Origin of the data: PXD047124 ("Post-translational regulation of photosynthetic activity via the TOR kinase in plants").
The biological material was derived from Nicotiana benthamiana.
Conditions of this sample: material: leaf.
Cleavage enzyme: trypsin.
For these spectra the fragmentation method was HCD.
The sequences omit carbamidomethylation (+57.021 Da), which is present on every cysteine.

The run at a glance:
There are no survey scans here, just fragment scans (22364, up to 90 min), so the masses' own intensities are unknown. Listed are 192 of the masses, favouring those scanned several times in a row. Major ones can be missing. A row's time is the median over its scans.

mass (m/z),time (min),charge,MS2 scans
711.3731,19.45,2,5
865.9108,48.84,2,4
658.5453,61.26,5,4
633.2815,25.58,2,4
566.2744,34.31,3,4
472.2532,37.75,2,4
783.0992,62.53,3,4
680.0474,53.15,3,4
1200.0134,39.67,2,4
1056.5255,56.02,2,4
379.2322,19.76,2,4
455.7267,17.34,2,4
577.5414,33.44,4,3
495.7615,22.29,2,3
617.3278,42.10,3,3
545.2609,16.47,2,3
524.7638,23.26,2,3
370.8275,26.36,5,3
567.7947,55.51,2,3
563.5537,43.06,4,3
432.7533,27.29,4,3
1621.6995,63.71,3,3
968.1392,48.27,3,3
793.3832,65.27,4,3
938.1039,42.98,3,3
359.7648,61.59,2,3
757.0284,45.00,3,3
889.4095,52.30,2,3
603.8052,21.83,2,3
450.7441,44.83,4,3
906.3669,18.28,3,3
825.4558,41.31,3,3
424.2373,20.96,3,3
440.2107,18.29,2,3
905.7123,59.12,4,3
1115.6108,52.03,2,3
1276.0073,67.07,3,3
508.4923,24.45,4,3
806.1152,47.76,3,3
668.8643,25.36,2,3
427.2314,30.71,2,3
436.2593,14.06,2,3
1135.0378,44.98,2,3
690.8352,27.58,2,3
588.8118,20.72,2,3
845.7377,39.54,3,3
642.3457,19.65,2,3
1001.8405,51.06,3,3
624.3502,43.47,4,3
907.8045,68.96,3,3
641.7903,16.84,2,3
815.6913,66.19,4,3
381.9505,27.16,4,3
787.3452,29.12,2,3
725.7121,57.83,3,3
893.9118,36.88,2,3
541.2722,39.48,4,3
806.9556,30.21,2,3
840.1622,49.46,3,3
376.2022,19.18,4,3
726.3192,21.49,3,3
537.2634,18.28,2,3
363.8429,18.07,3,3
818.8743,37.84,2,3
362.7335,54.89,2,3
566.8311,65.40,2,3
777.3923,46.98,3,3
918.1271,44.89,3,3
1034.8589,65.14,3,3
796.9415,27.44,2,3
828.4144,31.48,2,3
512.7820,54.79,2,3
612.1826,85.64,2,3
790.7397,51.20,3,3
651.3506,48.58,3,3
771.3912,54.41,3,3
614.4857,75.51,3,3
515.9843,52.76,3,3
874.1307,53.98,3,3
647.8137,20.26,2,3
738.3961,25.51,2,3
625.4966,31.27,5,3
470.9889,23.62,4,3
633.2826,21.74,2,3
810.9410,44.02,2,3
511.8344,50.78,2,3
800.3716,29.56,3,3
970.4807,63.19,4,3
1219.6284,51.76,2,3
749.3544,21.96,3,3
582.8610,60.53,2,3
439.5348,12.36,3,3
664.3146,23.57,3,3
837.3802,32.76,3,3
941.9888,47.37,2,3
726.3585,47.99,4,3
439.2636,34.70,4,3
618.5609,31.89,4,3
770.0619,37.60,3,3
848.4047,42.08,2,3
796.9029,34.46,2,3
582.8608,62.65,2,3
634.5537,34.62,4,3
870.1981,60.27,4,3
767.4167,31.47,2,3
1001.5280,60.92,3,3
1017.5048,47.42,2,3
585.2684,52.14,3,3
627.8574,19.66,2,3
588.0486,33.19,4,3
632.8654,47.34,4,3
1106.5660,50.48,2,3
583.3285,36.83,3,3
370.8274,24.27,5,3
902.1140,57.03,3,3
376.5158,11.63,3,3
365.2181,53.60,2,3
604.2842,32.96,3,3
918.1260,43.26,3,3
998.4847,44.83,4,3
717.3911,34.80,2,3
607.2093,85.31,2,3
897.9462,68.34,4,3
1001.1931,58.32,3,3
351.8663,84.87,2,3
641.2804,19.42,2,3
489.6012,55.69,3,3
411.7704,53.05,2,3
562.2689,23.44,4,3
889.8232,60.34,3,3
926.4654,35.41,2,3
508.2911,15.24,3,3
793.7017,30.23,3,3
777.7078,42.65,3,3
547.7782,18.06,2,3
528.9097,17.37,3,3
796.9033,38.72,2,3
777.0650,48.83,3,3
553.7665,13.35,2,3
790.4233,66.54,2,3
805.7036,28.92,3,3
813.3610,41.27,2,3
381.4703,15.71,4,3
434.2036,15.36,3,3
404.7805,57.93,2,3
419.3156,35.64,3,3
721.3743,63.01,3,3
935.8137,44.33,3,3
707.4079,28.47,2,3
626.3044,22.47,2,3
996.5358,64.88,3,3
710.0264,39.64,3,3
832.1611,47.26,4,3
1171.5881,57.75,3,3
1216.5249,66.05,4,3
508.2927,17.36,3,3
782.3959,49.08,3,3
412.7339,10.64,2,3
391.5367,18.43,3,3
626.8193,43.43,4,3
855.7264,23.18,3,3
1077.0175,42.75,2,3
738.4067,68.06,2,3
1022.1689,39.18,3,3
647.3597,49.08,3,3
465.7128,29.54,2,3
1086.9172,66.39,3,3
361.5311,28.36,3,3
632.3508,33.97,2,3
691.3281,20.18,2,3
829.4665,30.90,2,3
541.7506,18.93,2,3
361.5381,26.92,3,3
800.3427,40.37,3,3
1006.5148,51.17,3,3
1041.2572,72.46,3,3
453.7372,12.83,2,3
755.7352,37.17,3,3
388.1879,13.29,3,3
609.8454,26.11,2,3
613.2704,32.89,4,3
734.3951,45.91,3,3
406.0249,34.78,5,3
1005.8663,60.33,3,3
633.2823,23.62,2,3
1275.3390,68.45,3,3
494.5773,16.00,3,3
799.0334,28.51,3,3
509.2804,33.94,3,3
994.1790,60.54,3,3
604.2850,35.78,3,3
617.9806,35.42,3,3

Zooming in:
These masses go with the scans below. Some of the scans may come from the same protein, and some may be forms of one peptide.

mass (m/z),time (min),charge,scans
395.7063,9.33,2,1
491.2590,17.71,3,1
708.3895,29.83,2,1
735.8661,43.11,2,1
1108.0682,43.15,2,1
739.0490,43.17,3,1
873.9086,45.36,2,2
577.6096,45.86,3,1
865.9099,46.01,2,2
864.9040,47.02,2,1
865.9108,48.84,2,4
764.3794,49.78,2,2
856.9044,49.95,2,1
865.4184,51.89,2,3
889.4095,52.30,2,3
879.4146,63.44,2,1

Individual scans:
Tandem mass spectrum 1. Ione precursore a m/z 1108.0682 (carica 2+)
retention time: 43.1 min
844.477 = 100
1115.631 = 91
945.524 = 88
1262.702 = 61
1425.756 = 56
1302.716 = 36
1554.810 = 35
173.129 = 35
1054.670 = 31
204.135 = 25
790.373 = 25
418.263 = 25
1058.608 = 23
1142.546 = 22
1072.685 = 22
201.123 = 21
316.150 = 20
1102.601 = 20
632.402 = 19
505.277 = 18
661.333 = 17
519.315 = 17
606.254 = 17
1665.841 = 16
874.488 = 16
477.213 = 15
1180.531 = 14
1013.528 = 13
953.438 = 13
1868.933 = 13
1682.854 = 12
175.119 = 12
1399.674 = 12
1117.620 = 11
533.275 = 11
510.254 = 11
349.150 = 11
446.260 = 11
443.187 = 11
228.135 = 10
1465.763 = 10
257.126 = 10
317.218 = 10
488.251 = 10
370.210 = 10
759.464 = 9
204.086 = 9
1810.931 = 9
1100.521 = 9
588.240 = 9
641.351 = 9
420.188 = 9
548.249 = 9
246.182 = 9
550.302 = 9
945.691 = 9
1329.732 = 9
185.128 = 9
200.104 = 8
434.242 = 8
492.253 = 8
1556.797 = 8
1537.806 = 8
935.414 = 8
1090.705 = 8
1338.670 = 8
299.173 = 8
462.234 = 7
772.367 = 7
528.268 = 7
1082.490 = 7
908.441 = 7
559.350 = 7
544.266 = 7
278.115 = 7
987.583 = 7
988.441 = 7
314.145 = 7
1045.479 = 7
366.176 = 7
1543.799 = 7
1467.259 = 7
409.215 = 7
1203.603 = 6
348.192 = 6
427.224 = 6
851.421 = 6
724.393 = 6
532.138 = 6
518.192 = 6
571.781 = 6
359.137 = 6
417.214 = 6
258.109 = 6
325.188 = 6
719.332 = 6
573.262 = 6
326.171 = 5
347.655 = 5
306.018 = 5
Peak labels:
204.14 → y2+
317.22 → y3+
418.26 → y4+
519.32 → y5+
632.40 → y6+
844.48 → y8+
945.52 → y9+
1058.61 → y10+
1115.63 → y11+
1262.70 → y12+
1425.76 → y13+
1554.81 → y14+
1682.85 → y15+
1810.93 → y17+
185.13 → b2+
348.19 → b3+
462.23 → b5+
533.28 → b6+
661.33 → b7+
790.37 → b8+
953.44 → b9+
1665.84 → y15-NH3+
772.37 → b8-H2O+
1082.49 → b10-H2O+
434.24 → a5+
505.28 → a6+
200.10 → AQ internal
257.13 → GAQ internal
258.11 → QE internal
278.12 → YGG internal
314.15 → GGAQ internal
326.17 → PDL internal
349.15 → AYGG internal
528.27 → PDLTT internal
641.35 → PDLTTL internal
Proposed peptide: LAYGGAQEYFGITPDLTTLGK
Match probability: 0.99

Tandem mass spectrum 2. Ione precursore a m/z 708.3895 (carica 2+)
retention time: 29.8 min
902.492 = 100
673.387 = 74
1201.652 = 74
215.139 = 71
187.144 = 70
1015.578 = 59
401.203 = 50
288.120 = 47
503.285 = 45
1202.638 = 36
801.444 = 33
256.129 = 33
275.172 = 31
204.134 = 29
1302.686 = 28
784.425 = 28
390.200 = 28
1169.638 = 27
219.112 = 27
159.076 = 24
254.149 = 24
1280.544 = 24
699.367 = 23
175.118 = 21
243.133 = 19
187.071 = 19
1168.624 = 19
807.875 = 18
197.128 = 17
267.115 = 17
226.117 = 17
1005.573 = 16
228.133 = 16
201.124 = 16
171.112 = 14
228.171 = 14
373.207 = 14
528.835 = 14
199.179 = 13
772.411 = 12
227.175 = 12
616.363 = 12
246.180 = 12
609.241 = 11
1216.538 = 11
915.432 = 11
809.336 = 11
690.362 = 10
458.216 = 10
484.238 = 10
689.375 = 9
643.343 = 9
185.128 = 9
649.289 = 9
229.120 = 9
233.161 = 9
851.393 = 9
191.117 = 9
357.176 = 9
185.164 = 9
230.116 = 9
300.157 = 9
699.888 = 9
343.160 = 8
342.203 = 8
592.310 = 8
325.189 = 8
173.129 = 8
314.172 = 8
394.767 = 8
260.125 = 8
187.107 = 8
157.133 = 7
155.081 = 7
Peak labels:
204.13 → y2+
275.17 → y3+
390.20 → y4+
503.29 → y5+
616.36 → y6+
673.39 → y7+
801.44 → y8+
902.49 → y9+
1015.58 → y10+
1201.65 → y12+
1302.69 → y13+
215.14 → b2+
401.20 → b4+
187.11 → y2-NH3+
784.43 → y8-NH3+
197.13 → b2-H2O+
254.15 → b3-H2O+
187.14 → a2+
373.21 → a4+
159.08 → TG internal
171.11 → GI internal
187.07 → GE internal
199.18 → IL-CO internal
201.12 → LD-CO internal
227.18 → IL internal
229.12 → LD internal
230.12 → TQ internal
243.13 → EL internal
288.12 → TGE internal
300.16 → GEL internal
342.20 → ILD internal
357.18 → LDAG internal
Proposed peptide: ITGELTQGILDAGK
Match probability: 0.99

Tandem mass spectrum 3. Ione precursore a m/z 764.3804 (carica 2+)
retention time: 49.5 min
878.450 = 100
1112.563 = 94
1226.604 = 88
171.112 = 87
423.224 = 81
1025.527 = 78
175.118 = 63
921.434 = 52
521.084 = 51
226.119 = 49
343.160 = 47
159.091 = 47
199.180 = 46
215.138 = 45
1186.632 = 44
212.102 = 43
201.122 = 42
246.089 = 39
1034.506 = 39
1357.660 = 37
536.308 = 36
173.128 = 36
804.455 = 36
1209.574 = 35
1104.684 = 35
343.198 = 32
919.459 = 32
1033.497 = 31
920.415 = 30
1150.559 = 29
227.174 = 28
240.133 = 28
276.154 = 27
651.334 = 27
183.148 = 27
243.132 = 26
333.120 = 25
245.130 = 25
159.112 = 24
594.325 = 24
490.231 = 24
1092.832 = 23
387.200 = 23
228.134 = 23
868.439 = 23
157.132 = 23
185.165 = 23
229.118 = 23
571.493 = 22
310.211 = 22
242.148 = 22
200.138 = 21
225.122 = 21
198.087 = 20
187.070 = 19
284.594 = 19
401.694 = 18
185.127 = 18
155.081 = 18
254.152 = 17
Peak labels:
276.15 → y2+
423.22 → y3+
536.31 → y4+
651.33 → y5+
1025.53 → y8+
1112.56 → y9+
1226.60 → y10+
171.11 → b2+
1209.57 → y10-NH3+
333.12 → MNS internal
343.16 → IND internal
490.23 → FIND internal
Proposed peptide: GIMNSFINDIFEK
Match probability: 0.99

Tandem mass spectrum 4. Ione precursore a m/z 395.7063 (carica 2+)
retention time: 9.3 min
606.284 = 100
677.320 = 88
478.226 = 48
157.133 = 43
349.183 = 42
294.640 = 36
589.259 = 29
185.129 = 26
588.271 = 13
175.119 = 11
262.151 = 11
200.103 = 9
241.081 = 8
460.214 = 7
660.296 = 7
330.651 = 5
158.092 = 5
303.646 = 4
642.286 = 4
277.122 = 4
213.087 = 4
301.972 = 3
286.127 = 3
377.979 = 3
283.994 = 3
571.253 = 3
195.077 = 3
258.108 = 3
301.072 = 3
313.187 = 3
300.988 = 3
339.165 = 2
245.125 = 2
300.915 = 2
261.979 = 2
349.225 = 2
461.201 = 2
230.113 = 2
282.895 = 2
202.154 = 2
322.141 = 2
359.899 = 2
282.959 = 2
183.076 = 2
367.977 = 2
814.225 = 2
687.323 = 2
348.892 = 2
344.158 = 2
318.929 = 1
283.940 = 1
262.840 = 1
Peak labels:
175.12 → y1+
262.15 → y2+
349.18 → y3+
478.23 → y4+
606.28 → y5+
303.65 → y5++
677.32 → y6+
339.17 → y6++
185.13 → b2+
313.19 → b3+
158.09 → y1-NH3+
245.13 → y2-NH3+
460.21 → y4-H2O+
461.20 → y4-NH3+
588.27 → y5-H2O+
589.26 → y5-NH3+
294.64 → y5-H2O++
660.30 → y6-NH3+
330.65 → y6-NH3++
157.13 → a2+
200.10 → AQ internal
230.11 → QE-CO internal
258.11 → QE internal
Proposed peptide: LAQESSR
Match probability: 0.99

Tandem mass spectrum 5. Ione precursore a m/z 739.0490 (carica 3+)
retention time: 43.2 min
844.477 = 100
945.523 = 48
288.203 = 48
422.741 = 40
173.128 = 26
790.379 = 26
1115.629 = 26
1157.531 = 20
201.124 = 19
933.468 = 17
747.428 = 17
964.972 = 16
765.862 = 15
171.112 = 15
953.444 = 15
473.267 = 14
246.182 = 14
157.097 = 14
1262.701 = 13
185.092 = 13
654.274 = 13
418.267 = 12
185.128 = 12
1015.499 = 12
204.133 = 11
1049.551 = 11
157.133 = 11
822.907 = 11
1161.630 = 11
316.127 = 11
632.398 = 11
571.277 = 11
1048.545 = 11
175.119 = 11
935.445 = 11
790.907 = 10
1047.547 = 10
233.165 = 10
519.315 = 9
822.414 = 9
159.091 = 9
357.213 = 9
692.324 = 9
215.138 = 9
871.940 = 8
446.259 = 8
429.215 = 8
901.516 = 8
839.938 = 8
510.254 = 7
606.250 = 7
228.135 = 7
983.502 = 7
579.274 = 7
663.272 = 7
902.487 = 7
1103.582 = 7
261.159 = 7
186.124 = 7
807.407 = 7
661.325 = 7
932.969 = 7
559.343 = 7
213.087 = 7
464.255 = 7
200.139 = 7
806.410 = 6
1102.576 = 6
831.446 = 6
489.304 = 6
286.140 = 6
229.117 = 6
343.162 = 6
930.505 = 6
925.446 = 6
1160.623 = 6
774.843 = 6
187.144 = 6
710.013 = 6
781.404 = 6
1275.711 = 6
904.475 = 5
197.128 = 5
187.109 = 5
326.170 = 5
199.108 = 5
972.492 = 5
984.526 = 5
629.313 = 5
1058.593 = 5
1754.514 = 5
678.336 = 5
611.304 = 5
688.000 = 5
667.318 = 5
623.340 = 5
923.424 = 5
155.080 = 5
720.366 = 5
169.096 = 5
The same neutral mass as scan 1, in a different charge state and at about the same time. Shared peaks include scan 1's y4+, y5+, y6+, y8+, y9+, y10+, y11+ and y12+.
Peak labels:
204.13 → y2+
418.27 → y4+
519.32 → y5+
632.40 → y6+
747.43 → y7+
844.48 → y8+
422.74 → y8++
945.52 → y9+
473.27 → y9++
1058.59 → y10+
1115.63 → y11+
1262.70 → y12+
185.13 → b2+
661.33 → b7+
790.38 → b8+
953.44 → b9+
1157.53 → b11+
186.12 → y2-H2O+
187.11 → y2-NH3+
201.12 → y4-NH3++
464.26 → y9-H2O++
623.34 → y12-NH3++
157.13 → a2+
925.45 → a9+
326.17 → PDL internal
Proposed peptide: LAYGGAQEYFGITPDLTTLGK
Match probability: 0.99

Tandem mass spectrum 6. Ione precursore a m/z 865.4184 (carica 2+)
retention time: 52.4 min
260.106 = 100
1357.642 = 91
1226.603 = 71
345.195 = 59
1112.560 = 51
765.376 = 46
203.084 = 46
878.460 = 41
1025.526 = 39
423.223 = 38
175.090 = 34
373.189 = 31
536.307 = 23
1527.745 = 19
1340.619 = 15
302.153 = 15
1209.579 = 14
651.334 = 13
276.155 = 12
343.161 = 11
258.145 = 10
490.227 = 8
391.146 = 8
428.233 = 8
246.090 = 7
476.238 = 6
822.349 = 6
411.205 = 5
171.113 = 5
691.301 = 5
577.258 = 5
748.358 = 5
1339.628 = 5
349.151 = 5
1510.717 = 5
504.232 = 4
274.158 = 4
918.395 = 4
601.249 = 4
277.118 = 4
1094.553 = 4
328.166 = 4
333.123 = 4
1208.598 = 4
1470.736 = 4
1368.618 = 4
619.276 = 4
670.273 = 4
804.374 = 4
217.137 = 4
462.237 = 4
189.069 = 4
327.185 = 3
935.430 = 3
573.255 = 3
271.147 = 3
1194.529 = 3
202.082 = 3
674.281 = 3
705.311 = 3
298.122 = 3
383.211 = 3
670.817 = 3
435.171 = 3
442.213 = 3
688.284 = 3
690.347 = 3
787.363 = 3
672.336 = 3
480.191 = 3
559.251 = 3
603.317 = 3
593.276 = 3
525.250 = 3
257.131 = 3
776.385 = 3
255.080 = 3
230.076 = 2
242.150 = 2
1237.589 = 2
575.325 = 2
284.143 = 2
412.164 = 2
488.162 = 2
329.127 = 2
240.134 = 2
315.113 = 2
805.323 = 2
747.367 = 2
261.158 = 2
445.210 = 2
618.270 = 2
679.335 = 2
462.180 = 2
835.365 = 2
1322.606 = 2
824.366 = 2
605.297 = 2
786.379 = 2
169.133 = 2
Against scan 3, the neutral mass is about 202.08 Da heavier. The peaks in common include that scan's y2+, y3+, y4+, y5+, y8+, y9+ and y10+. Moved by the same mass: scan 3's b2+ to 373.19 (b4+ here).
Peak labels:
276.16 → y2+
423.22 → y3+
536.31 → y4+
651.33 → y5+
765.38 → y6+
878.46 → y7+
1025.53 → y8+
1112.56 → y9+
1226.60 → y10+
1357.64 → y11+
1470.74 → y12+
1527.75 → y13+
203.08 → b2+
260.11 → b3+
373.19 → b4+
504.23 → b5+
618.27 → b6+
705.31 → b7+
1194.53 → b11+
258.15 → y2-H2O+
747.37 → y6-H2O+
1094.55 → y9-H2O+
1208.60 → y10-H2O+
1209.58 → y10-NH3+
605.30 → y10-NH3++
1339.63 → y11-H2O+
1340.62 → y11-NH3+
670.82 → y11-NH3++
1510.72 → y13-NH3+
601.25 → b6-NH3+
688.28 → b7-NH3+
175.09 → a2+
345.20 → a4+
476.24 → a5+
171.11 → GI internal
189.07 → MG internal
202.08 → NS internal
230.08 → ND internal
246.09 → MN internal
261.16 → FI internal
277.12 → FE internal
302.15 → MGI internal
315.11 → MNS-H2O internal
333.12 → MNS internal
343.16 → IND internal
349.15 → NSF internal
462.24 → NSFI internal
480.19 → MNSF internal
490.23 → FIND internal
Proposed peptide: AMGIMNSFINDIFEK
Match probability: 0.99

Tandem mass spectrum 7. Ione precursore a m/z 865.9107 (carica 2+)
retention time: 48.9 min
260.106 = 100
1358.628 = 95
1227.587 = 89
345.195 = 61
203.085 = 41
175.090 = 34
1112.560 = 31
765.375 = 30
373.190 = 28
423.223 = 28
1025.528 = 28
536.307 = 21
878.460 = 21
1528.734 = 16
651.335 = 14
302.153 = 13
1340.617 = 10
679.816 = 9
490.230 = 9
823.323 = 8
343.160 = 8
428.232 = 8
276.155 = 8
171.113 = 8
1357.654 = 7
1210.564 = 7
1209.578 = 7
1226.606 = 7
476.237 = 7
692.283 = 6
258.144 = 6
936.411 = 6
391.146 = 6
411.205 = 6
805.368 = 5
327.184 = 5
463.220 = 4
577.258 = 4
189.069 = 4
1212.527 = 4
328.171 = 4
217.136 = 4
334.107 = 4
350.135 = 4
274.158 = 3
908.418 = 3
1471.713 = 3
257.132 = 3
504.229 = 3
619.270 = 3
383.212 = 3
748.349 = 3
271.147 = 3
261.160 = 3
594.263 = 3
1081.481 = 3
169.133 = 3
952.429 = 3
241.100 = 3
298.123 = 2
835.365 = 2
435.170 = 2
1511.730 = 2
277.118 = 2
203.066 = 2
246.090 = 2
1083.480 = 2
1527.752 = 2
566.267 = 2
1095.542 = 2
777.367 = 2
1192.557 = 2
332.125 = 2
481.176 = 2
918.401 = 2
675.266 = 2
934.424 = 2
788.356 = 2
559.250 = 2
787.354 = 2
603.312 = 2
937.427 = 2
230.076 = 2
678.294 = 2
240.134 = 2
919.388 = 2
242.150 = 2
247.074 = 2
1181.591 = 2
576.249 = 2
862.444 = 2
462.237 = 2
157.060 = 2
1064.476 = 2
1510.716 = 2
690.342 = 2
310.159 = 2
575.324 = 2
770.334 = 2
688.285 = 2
Relative to scan 6, the neutral mass is about 0.98 Da heavier. Recurring here: that scan's y2+, y3+, y4+, y5+, y6+, y7+, y8+ and y9+. Shifted by that mass: that scan's y10+ to 1227.59, y11+ to 1358.63, y12+ to 1471.71, y13+ to 1528.73.
Peak labels:
276.16 → y2+
423.22 → y3+
536.31 → y4+
651.34 → y5+
765.38 → y6+
878.46 → y7+
1025.53 → y8+
1112.56 → y9+
1227.59 → y10+
1358.63 → y11+
679.82 → y11++
1471.71 → y12+
1528.73 → y13+
203.09 → b2+
260.11 → b3+
373.19 → b4+
504.23 → b5+
258.14 → y2-H2O+
748.35 → y6-NH3+
1095.54 → y9-NH3+
1209.58 → y10-H2O+
1210.56 → y10-NH3+
1340.62 → y11-H2O+
1510.72 → y13-H2O+
175.09 → a2+
345.20 → a4+
476.24 → a5+
171.11 → GI internal
189.07 → MG internal
203.07 → N[Deamidated]S internal
230.08 → ND internal
247.07 → MN[Deamidated] internal
261.16 → FI internal
277.12 → FE internal
302.15 → MGI internal
332.13 → N[Deamidated]SF-H2O internal
334.11 → MN[Deamidated]S internal
343.16 → IND internal
350.14 → N[Deamidated]SF internal
462.24 → SFIN internal
463.22 → N[Deamidated]SFI internal
481.18 → MN[Deamidated]SF internal
490.23 → FIND internal
1511.73 → y13-H2O+ 13C
Proposed peptide: AMGIMN[Deamidated]SFINDIFEK
Match probability: 0.99

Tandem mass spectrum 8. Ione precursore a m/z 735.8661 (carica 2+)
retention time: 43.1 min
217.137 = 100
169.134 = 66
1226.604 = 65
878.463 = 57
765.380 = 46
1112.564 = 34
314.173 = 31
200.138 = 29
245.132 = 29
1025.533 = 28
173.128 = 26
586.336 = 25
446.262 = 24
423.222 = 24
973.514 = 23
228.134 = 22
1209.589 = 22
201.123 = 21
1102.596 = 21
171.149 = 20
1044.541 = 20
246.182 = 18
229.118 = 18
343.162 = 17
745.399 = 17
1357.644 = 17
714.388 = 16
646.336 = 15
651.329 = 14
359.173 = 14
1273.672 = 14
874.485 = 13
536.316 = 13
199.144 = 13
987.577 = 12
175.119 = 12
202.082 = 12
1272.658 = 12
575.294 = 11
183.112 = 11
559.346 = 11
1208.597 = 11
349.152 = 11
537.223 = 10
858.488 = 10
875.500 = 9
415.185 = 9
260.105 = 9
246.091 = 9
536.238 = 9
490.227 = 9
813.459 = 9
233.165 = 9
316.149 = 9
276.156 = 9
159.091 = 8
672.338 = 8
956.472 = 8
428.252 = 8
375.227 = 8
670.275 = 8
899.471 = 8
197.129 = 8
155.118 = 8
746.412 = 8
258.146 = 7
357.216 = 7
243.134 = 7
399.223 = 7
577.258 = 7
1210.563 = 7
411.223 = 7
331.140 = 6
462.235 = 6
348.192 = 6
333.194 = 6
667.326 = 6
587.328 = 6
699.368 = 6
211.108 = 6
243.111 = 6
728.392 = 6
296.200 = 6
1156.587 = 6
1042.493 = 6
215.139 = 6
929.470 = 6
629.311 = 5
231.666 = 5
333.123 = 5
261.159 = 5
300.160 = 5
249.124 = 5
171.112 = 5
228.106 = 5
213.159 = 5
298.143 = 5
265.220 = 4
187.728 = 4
Relative to scan 3, this peptide measures about 57.03 Da lighter. Recurring here: that scan's y2+, y3+, y4+, y5+, y8+, y9+ and y10+.
Peak labels:
276.16 → y2+
423.22 → y3+
536.32 → y4+
651.33 → y5+
765.38 → y6+
878.46 → y7+
1025.53 → y8+
1112.56 → y9+
1226.60 → y10+
1357.64 → y11+
245.13 → b2+
359.17 → b3+
258.15 → y2-H2O+
1208.60 → y10-H2O+
1209.59 → y10-NH3+
217.14 → a2+
331.14 → NSF-H2O internal
333.12 → MNS internal
343.16 → IND internal
348.19 → SFI internal
349.15 → NSF internal
462.24 → NSFI internal
490.23 → FIND internal
Proposed peptide: IMNSFINDIFEK
Match probability: 0.99

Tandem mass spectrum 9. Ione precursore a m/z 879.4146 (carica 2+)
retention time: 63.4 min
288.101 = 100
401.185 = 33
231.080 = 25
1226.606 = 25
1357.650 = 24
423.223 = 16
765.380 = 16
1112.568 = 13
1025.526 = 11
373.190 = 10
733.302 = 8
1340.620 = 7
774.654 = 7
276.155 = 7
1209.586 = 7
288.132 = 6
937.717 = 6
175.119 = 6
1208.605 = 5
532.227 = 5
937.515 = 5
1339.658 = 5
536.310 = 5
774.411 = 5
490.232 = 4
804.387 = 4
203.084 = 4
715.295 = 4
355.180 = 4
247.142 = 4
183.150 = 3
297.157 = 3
Relative to scan 6, this peptide measures about 27.99 Da heavier. The peaks in common include that scan's y2+, y3+, y4+, y6+, y8+, y9+, y10+ and y11+. Shifted by that mass: that scan's b2+ to 231.08, b3+ to 288.10, b4+ to 401.19, b5+ to 532.23, b7+ to 733.30.
Peak labels:
276.16 → y2+
423.22 → y3+
536.31 → y4+
765.38 → y6+
1025.53 → y8+
1112.57 → y9+
1226.61 → y10+
1357.65 → y11+
231.08 → b2+
288.10 → b3+
401.19 → b4+
532.23 → b5+
733.30 → b7+
1208.61 → y10-H2O+
1209.59 → y10-NH3+
1340.62 → y11-NH3+
715.30 → b7-H2O+
203.08 → a2+
373.19 → a4+
490.23 → FIND internal
Proposed peptide: [Formyl]-AMGIMNSFINDIFEK
Match probability: 0.85

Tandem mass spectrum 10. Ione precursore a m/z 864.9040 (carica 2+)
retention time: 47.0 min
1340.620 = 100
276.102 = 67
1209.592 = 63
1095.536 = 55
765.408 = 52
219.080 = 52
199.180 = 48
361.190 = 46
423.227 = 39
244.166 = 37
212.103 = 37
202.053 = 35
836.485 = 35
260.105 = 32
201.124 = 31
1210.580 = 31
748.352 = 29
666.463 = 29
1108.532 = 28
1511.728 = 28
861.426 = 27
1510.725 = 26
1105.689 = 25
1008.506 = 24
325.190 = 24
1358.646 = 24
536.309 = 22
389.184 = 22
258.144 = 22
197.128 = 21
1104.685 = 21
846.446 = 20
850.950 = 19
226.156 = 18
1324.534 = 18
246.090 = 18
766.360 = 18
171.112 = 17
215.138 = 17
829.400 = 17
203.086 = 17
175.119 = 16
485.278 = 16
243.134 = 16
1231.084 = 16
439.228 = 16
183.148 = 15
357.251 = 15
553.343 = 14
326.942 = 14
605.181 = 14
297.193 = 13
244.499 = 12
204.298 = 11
Peak labels:
423.23 → y3+
536.31 → y4+
748.35 → y6+
1008.51 → y8+
1095.54 → y9+
1340.62 → y11+
1510.73 → y13+
219.08 → b2+
276.10 → b3+
389.18 → b4+
258.14 → y2-H2O+
212.10 → b3-CH4SO+
325.19 → b4-CH4SO+
361.19 → a4+
1511.73 → y13+ 13C
Proposed peptide: AM[Oxidation]GIMNSFIN[Ammonia-loss]DIFEK
Match probability: 0.75

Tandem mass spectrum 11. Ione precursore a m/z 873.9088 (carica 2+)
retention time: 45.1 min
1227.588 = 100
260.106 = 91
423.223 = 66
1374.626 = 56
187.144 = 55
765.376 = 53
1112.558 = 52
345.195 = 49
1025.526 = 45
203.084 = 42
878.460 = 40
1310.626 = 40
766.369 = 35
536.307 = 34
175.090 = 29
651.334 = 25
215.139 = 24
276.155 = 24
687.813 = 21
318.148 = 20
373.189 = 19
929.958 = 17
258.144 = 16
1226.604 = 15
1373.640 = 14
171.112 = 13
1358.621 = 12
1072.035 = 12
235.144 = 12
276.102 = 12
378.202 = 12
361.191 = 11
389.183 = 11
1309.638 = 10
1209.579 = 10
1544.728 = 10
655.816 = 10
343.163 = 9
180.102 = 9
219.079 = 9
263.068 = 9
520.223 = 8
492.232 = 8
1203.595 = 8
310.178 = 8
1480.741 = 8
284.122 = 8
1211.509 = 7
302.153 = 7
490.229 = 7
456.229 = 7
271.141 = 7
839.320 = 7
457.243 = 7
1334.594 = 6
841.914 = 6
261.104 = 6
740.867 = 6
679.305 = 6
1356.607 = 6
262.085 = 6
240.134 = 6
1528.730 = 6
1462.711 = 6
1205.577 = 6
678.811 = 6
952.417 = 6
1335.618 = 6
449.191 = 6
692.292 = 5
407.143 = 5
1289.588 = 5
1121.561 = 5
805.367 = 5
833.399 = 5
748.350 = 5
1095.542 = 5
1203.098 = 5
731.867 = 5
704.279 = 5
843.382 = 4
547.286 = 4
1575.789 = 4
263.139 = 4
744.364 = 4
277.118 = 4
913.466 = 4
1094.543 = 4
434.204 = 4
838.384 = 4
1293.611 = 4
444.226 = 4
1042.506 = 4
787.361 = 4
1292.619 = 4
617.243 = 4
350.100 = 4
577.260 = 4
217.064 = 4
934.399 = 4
Compared with scan 7, this peptide measures about 16.00 Da heavier. Shared peaks include scan 7's y3+, y4+, y5+, y6+, y7+, y8+, y9+ and y10+. Shifted by that mass, divided by the ion's charge: scan 7's b5+ to 520.22, y11+ to 1374.63, y11++ to 687.81, y13+ to 1544.73.
Peak labels:
276.16 → y2+
423.22 → y3+
536.31 → y4+
651.33 → y5+
765.38 → y6+
878.46 → y7+
1025.53 → y8+
1112.56 → y9+
1227.59 → y10+
1374.63 → y11+
687.81 → y11++
744.36 → y12++
1544.73 → y13+
838.38 → y14++
203.08 → b2+
260.11 → b3+
373.19 → b4+
520.22 → b5+
1211.51 → b11+
258.14 → y2-H2O+
748.35 → y6-NH3+
1094.54 → y9-H2O+
1095.54 → y9-NH3+
1209.58 → y10-H2O+
1310.63 → y11-CH4SO+
1356.61 → y11-H2O+
655.82 → y11-CH4SO++
678.81 → y11-H2O++
679.31 → y11-NH3++
456.23 → b5-CH4SO+
617.24 → b6-H2O+
704.28 → b7-H2O+
175.09 → a2+
345.20 → a4+
492.23 → a5+
171.11 → GI internal
263.07 → M[Oxidation]N[Deamidated] internal
277.12 → FE internal
302.15 → MGI internal
318.15 → GIM[Oxidation] internal
343.16 → IND internal
350.10 → M[Oxidation]N[Deamidated]S internal
449.19 → MGIM[Oxidation] internal
490.23 → FIND internal
Proposed peptide: AMGIM[Oxidation]N[Deamidated]SFINDIFEK
Match probability: 0.99

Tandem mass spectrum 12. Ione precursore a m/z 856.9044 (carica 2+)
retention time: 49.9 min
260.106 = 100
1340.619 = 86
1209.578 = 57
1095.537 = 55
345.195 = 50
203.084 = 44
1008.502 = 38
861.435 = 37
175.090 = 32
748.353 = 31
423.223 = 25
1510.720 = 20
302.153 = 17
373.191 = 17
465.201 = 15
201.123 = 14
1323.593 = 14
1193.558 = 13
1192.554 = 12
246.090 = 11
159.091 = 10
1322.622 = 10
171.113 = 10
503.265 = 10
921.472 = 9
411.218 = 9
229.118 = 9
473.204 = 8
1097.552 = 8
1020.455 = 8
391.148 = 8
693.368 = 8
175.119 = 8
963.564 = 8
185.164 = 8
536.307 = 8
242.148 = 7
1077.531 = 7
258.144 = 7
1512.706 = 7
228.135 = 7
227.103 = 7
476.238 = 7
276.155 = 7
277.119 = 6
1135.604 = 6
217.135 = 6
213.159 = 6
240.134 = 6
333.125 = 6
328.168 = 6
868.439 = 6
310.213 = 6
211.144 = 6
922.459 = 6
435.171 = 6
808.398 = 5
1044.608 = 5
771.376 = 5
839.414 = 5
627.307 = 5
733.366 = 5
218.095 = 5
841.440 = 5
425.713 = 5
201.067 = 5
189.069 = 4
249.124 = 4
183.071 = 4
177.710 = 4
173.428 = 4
Relative to scan 6, this peptide measures about 17.03 Da lighter. Recurring here: scan 6's b2+, b3+, b4+, y2+, y3+ and y4+. Moved by the same mass: scan 6's y6+ to 748.35, y7+ to 861.44, y8+ to 1008.50, y9+ to 1095.54, y10+ to 1209.58.
Peak labels:
276.16 → y2+
423.22 → y3+
536.31 → y4+
748.35 → y6+
861.44 → y7+
1008.50 → y8+
1095.54 → y9+
1209.58 → y10+
1340.62 → y11+
1510.72 → y13+
203.08 → b2+
260.11 → b3+
373.19 → b4+
258.14 → y2-H2O+
1077.53 → y9-H2O+
1192.55 → y10-NH3+
1323.59 → y11-NH3+
175.09 → a2+
345.20 → a4+
171.11 → GI internal
189.07 → MG internal
201.12 → DI-CO internal
218.10 → MN-CO internal
229.12 → DI internal
246.09 → MN internal
249.12 → FE-CO internal
277.12 → FE internal
302.15 → MGI internal
473.20 → FIN[Ammonia-loss]D internal
1193.56 → y10-NH3+ 13C
Proposed peptide: AMGIMNSFIN[Ammonia-loss]DIFEK
Match probability: 0.75

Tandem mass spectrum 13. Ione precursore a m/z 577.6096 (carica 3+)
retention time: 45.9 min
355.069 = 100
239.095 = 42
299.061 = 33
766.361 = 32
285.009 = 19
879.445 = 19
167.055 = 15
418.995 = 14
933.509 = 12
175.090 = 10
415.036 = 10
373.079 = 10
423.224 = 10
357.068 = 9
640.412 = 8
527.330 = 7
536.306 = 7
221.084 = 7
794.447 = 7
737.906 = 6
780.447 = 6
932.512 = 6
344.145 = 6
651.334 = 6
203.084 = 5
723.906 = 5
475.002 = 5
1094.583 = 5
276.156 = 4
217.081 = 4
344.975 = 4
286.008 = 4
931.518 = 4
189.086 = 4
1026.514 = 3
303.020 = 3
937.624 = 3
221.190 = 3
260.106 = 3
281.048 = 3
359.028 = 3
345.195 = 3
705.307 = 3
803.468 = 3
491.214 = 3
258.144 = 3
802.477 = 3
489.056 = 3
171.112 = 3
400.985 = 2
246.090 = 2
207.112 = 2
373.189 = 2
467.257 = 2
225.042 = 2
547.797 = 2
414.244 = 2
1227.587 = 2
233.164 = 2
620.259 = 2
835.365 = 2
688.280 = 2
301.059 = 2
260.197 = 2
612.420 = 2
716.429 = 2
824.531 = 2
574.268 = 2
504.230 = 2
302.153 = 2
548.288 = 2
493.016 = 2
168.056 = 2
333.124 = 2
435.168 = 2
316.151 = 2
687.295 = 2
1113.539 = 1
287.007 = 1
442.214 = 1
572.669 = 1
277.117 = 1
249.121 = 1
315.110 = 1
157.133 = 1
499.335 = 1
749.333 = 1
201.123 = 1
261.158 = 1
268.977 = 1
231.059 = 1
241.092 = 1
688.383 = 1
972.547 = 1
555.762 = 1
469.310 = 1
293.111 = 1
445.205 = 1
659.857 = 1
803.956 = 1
Same neutral mass as scan 7, at another charge, but 3 min earlier. A modification may sit on another residue here, which would move the fragments between the two sites. The peaks in common include scan 7's b3+, b4+, b5+, y2+, y3+, y4+, y5+ and y10+.
Peak labels:
276.16 → y2+
423.22 → y3+
536.31 → y4+
651.33 → y5+
766.36 → y6+
879.45 → y7+
1026.51 → y8+
1113.54 → y9+
1227.59 → y10+
203.08 → b2+
260.11 → b3+
373.19 → b4+
504.23 → b5+
705.31 → b7+
258.14 → y2-H2O+
749.33 → y6-NH3+
687.30 → b7-H2O+
688.28 → b7-NH3+
175.09 → a2+
345.20 → a4+
302.15 → MGI internal
315.11 → MNS-H2O internal
333.12 → MNS internal
344.15 → IN[Deamidated]D internal
491.21 → FIN[Deamidated]D internal
Proposed peptide: AMGIMNSFIN[Deamidated]DIFEK
Match probability: 0.99

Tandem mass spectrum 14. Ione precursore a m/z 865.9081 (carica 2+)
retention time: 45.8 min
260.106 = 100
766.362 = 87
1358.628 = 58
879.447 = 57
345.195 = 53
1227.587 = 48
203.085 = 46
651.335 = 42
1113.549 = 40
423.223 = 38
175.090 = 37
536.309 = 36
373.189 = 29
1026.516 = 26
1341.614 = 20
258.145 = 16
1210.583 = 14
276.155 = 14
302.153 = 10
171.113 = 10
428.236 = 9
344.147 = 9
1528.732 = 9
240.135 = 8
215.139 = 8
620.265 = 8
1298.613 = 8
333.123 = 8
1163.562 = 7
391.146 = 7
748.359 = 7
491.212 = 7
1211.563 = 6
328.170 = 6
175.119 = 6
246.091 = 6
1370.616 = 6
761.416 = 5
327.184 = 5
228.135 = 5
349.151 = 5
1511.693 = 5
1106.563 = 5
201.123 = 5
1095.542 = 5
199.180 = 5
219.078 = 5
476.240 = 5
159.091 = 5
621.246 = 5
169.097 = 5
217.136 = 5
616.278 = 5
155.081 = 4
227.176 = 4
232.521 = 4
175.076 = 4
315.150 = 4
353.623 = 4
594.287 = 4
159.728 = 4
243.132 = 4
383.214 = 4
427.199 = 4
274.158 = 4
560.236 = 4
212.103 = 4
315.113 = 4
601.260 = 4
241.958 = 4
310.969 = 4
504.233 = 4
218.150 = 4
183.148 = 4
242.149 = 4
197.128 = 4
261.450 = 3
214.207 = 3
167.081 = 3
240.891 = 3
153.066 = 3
The same precursor as scan 7, but 3 min earlier. A modification may sit on another residue here, which would move the fragments between the two sites. Shared peaks include scan 7's b5+, y2+, y3+, y4+, y5+, y10+, y11+ and y13+.
Peak labels:
276.16 → y2+
423.22 → y3+
536.31 → y4+
651.34 → y5+
766.36 → y6+
879.45 → y7+
1026.52 → y8+
1113.55 → y9+
1227.59 → y10+
1358.63 → y11+
1528.73 → y13+
203.09 → b2+
260.11 → b3+
373.19 → b4+
504.23 → b5+
258.15 → y2-H2O+
748.36 → y6-H2O+
1095.54 → y9-H2O+
1341.61 → y11-NH3+
1511.69 → y13-NH3+
175.09 → a2+
345.20 → a4+
476.24 → a5+
171.11 → GI internal
246.09 → MN internal
302.15 → MGI internal
315.11 → MNS-H2O internal
333.12 → MNS internal
344.15 → IN[Deamidated]D internal
349.15 → NSF internal
491.21 → FIN[Deamidated]D internal
Proposed peptide: AMGIMNSFIN[Deamidated]DIFEK
Match probability: 0.99

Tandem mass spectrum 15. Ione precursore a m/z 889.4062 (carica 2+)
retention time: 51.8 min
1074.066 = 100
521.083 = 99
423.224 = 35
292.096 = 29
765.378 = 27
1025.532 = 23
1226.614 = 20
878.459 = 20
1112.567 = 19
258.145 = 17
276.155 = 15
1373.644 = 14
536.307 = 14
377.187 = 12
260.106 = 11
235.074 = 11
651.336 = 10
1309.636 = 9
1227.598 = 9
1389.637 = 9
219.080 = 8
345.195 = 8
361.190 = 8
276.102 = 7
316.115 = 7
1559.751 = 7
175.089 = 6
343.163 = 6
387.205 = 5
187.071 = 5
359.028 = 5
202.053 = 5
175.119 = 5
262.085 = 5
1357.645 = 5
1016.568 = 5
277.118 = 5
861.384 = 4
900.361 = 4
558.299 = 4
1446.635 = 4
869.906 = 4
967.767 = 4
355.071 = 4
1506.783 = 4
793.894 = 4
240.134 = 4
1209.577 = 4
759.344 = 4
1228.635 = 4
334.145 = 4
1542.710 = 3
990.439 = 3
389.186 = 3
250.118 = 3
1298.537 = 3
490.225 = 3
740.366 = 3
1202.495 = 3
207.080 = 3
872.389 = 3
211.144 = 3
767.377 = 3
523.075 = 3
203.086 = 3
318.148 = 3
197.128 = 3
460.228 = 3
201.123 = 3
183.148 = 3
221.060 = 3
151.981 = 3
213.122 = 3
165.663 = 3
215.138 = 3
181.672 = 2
Against scan 11, the neutral mass is about 30.99 Da heavier. The peaks in common include scan 11's y2+, y3+, y4+, y5+, y6+, y7+, y8+ and y9+.
Peak labels:
276.16 → y2+
423.22 → y3+
536.31 → y4+
651.34 → y5+
765.38 → y6+
878.46 → y7+
1025.53 → y8+
1112.57 → y9+
1226.61 → y10+
1389.64 → y11+
1559.75 → y13+
219.08 → b2+
276.10 → b3+
389.19 → b4+
900.36 → b8+
258.15 → y2-H2O+
1209.58 → y10-NH3+
1542.71 → y13-NH3+
361.19 → a4+
318.15 → M[Oxidation]GI internal
334.15 → GIM[Dioxidation] internal
343.16 → IND internal
Proposed peptide: AM[Oxidation]GIM[Dioxidation]NSFINDIFEK
Match probability: 0.90

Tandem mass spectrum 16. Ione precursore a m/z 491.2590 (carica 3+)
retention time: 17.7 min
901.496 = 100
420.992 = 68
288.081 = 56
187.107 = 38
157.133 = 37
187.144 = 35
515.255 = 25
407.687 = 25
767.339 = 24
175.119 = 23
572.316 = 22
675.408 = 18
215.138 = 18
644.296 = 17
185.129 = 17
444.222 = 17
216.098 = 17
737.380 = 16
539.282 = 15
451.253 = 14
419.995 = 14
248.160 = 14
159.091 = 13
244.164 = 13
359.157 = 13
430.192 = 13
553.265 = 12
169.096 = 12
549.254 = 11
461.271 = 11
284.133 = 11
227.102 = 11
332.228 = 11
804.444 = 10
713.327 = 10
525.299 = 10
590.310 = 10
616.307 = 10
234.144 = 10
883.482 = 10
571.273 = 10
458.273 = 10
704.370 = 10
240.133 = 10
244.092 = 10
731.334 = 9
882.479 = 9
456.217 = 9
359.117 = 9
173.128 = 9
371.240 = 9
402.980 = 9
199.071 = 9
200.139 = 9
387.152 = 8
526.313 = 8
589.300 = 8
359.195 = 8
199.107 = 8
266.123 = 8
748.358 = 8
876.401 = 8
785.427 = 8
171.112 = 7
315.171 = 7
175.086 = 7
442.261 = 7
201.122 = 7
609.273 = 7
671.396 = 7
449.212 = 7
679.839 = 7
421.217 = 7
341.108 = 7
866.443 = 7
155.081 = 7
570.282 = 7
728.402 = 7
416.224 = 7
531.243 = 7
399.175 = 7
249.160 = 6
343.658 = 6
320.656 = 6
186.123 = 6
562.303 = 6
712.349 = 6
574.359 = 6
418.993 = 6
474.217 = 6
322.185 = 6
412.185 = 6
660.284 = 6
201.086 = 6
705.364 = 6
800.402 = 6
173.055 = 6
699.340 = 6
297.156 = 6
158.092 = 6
Peak labels:
175.12 → y1+
371.24 → y3+
186.12 → y3++
458.27 → y4+
572.32 → y5+
728.40 → y7+
785.43 → y8+
882.48 → y9+
515.26 → y10++
200.14 → b2+
442.26 → b4+
589.30 → b5+
800.40 → b8+
158.09 → y1-NH3+
525.30 → b5-CH4SO+
883.48 → y9+ 13C
Proposed peptide: AKELM[Oxidation]PGGVNSPVR selected as M+1
Match probability: 0.85

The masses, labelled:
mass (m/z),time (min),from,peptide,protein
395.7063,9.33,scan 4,LAQESSR,H2b
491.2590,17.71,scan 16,AKELM[Oxidation]PGGVNSPVR selected as M+1,"glutamate-1-semialdehyde 2,1-aminomutase (A0A1U7XTS3)"
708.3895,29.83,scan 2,ITGELTQGILDAGK,"glutamate-1-semialdehyde 2,1-aminomutase (A0A1U7XTS3)"
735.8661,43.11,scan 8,IMNSFINDIFEK,H2b
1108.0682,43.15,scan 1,LAYGGAQEYFGITPDLTTLGK,"glutamate-1-semialdehyde 2,1-aminomutase (A0A1U7XTS3)"
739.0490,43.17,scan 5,LAYGGAQEYFGITPDLTTLGK,"glutamate-1-semialdehyde 2,1-aminomutase (A0A1U7XTS3)"
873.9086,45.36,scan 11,AMGIM[Oxidation]N[Deamidated]SFINDIFEK,H2b
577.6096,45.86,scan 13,AMGIMNSFIN[Deamidated]DIFEK,H2b
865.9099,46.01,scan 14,AMGIMNSFIN[Deamidated]DIFEK,H2b
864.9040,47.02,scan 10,AM[Oxidation]GIMNSFIN[Ammonia-loss]DIFEK (uncertain),"H2b, if the peptide is right"
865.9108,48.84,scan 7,AMGIMN[Deamidated]SFINDIFEK,H2b
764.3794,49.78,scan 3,GIMNSFINDIFEK,H2b
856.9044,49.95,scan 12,AMGIMNSFIN[Ammonia-loss]DIFEK (uncertain),"H2b, if the peptide is right"
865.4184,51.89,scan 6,AMGIMNSFINDIFEK,H2b
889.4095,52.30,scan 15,AM[Oxidation]GIM[Dioxidation]NSFINDIFEK,H2b
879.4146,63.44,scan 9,[Formyl]-AMGIMNSFINDIFEK,H2b

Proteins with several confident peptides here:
- Scans 1, 2, 5 and 16: 3 peptides of glutamate-1-semialdehyde 2,1-aminomutase (LOC104237424, A0A1U7XTS3, Nicotiana sylvestris). These scans cover residues 64-77, 298-318 and 380-393 of its 478 residues.
- Scans 3, 4, 6, 7, 8, 9, 11, 13, 14 and 15: 4 peptides of Histone H2B (H2b, A2IBL2, Nicotiana benthamiana). These scans cover residues 81-102 of its 147 residues. Scans 10 and 12 may belong here too.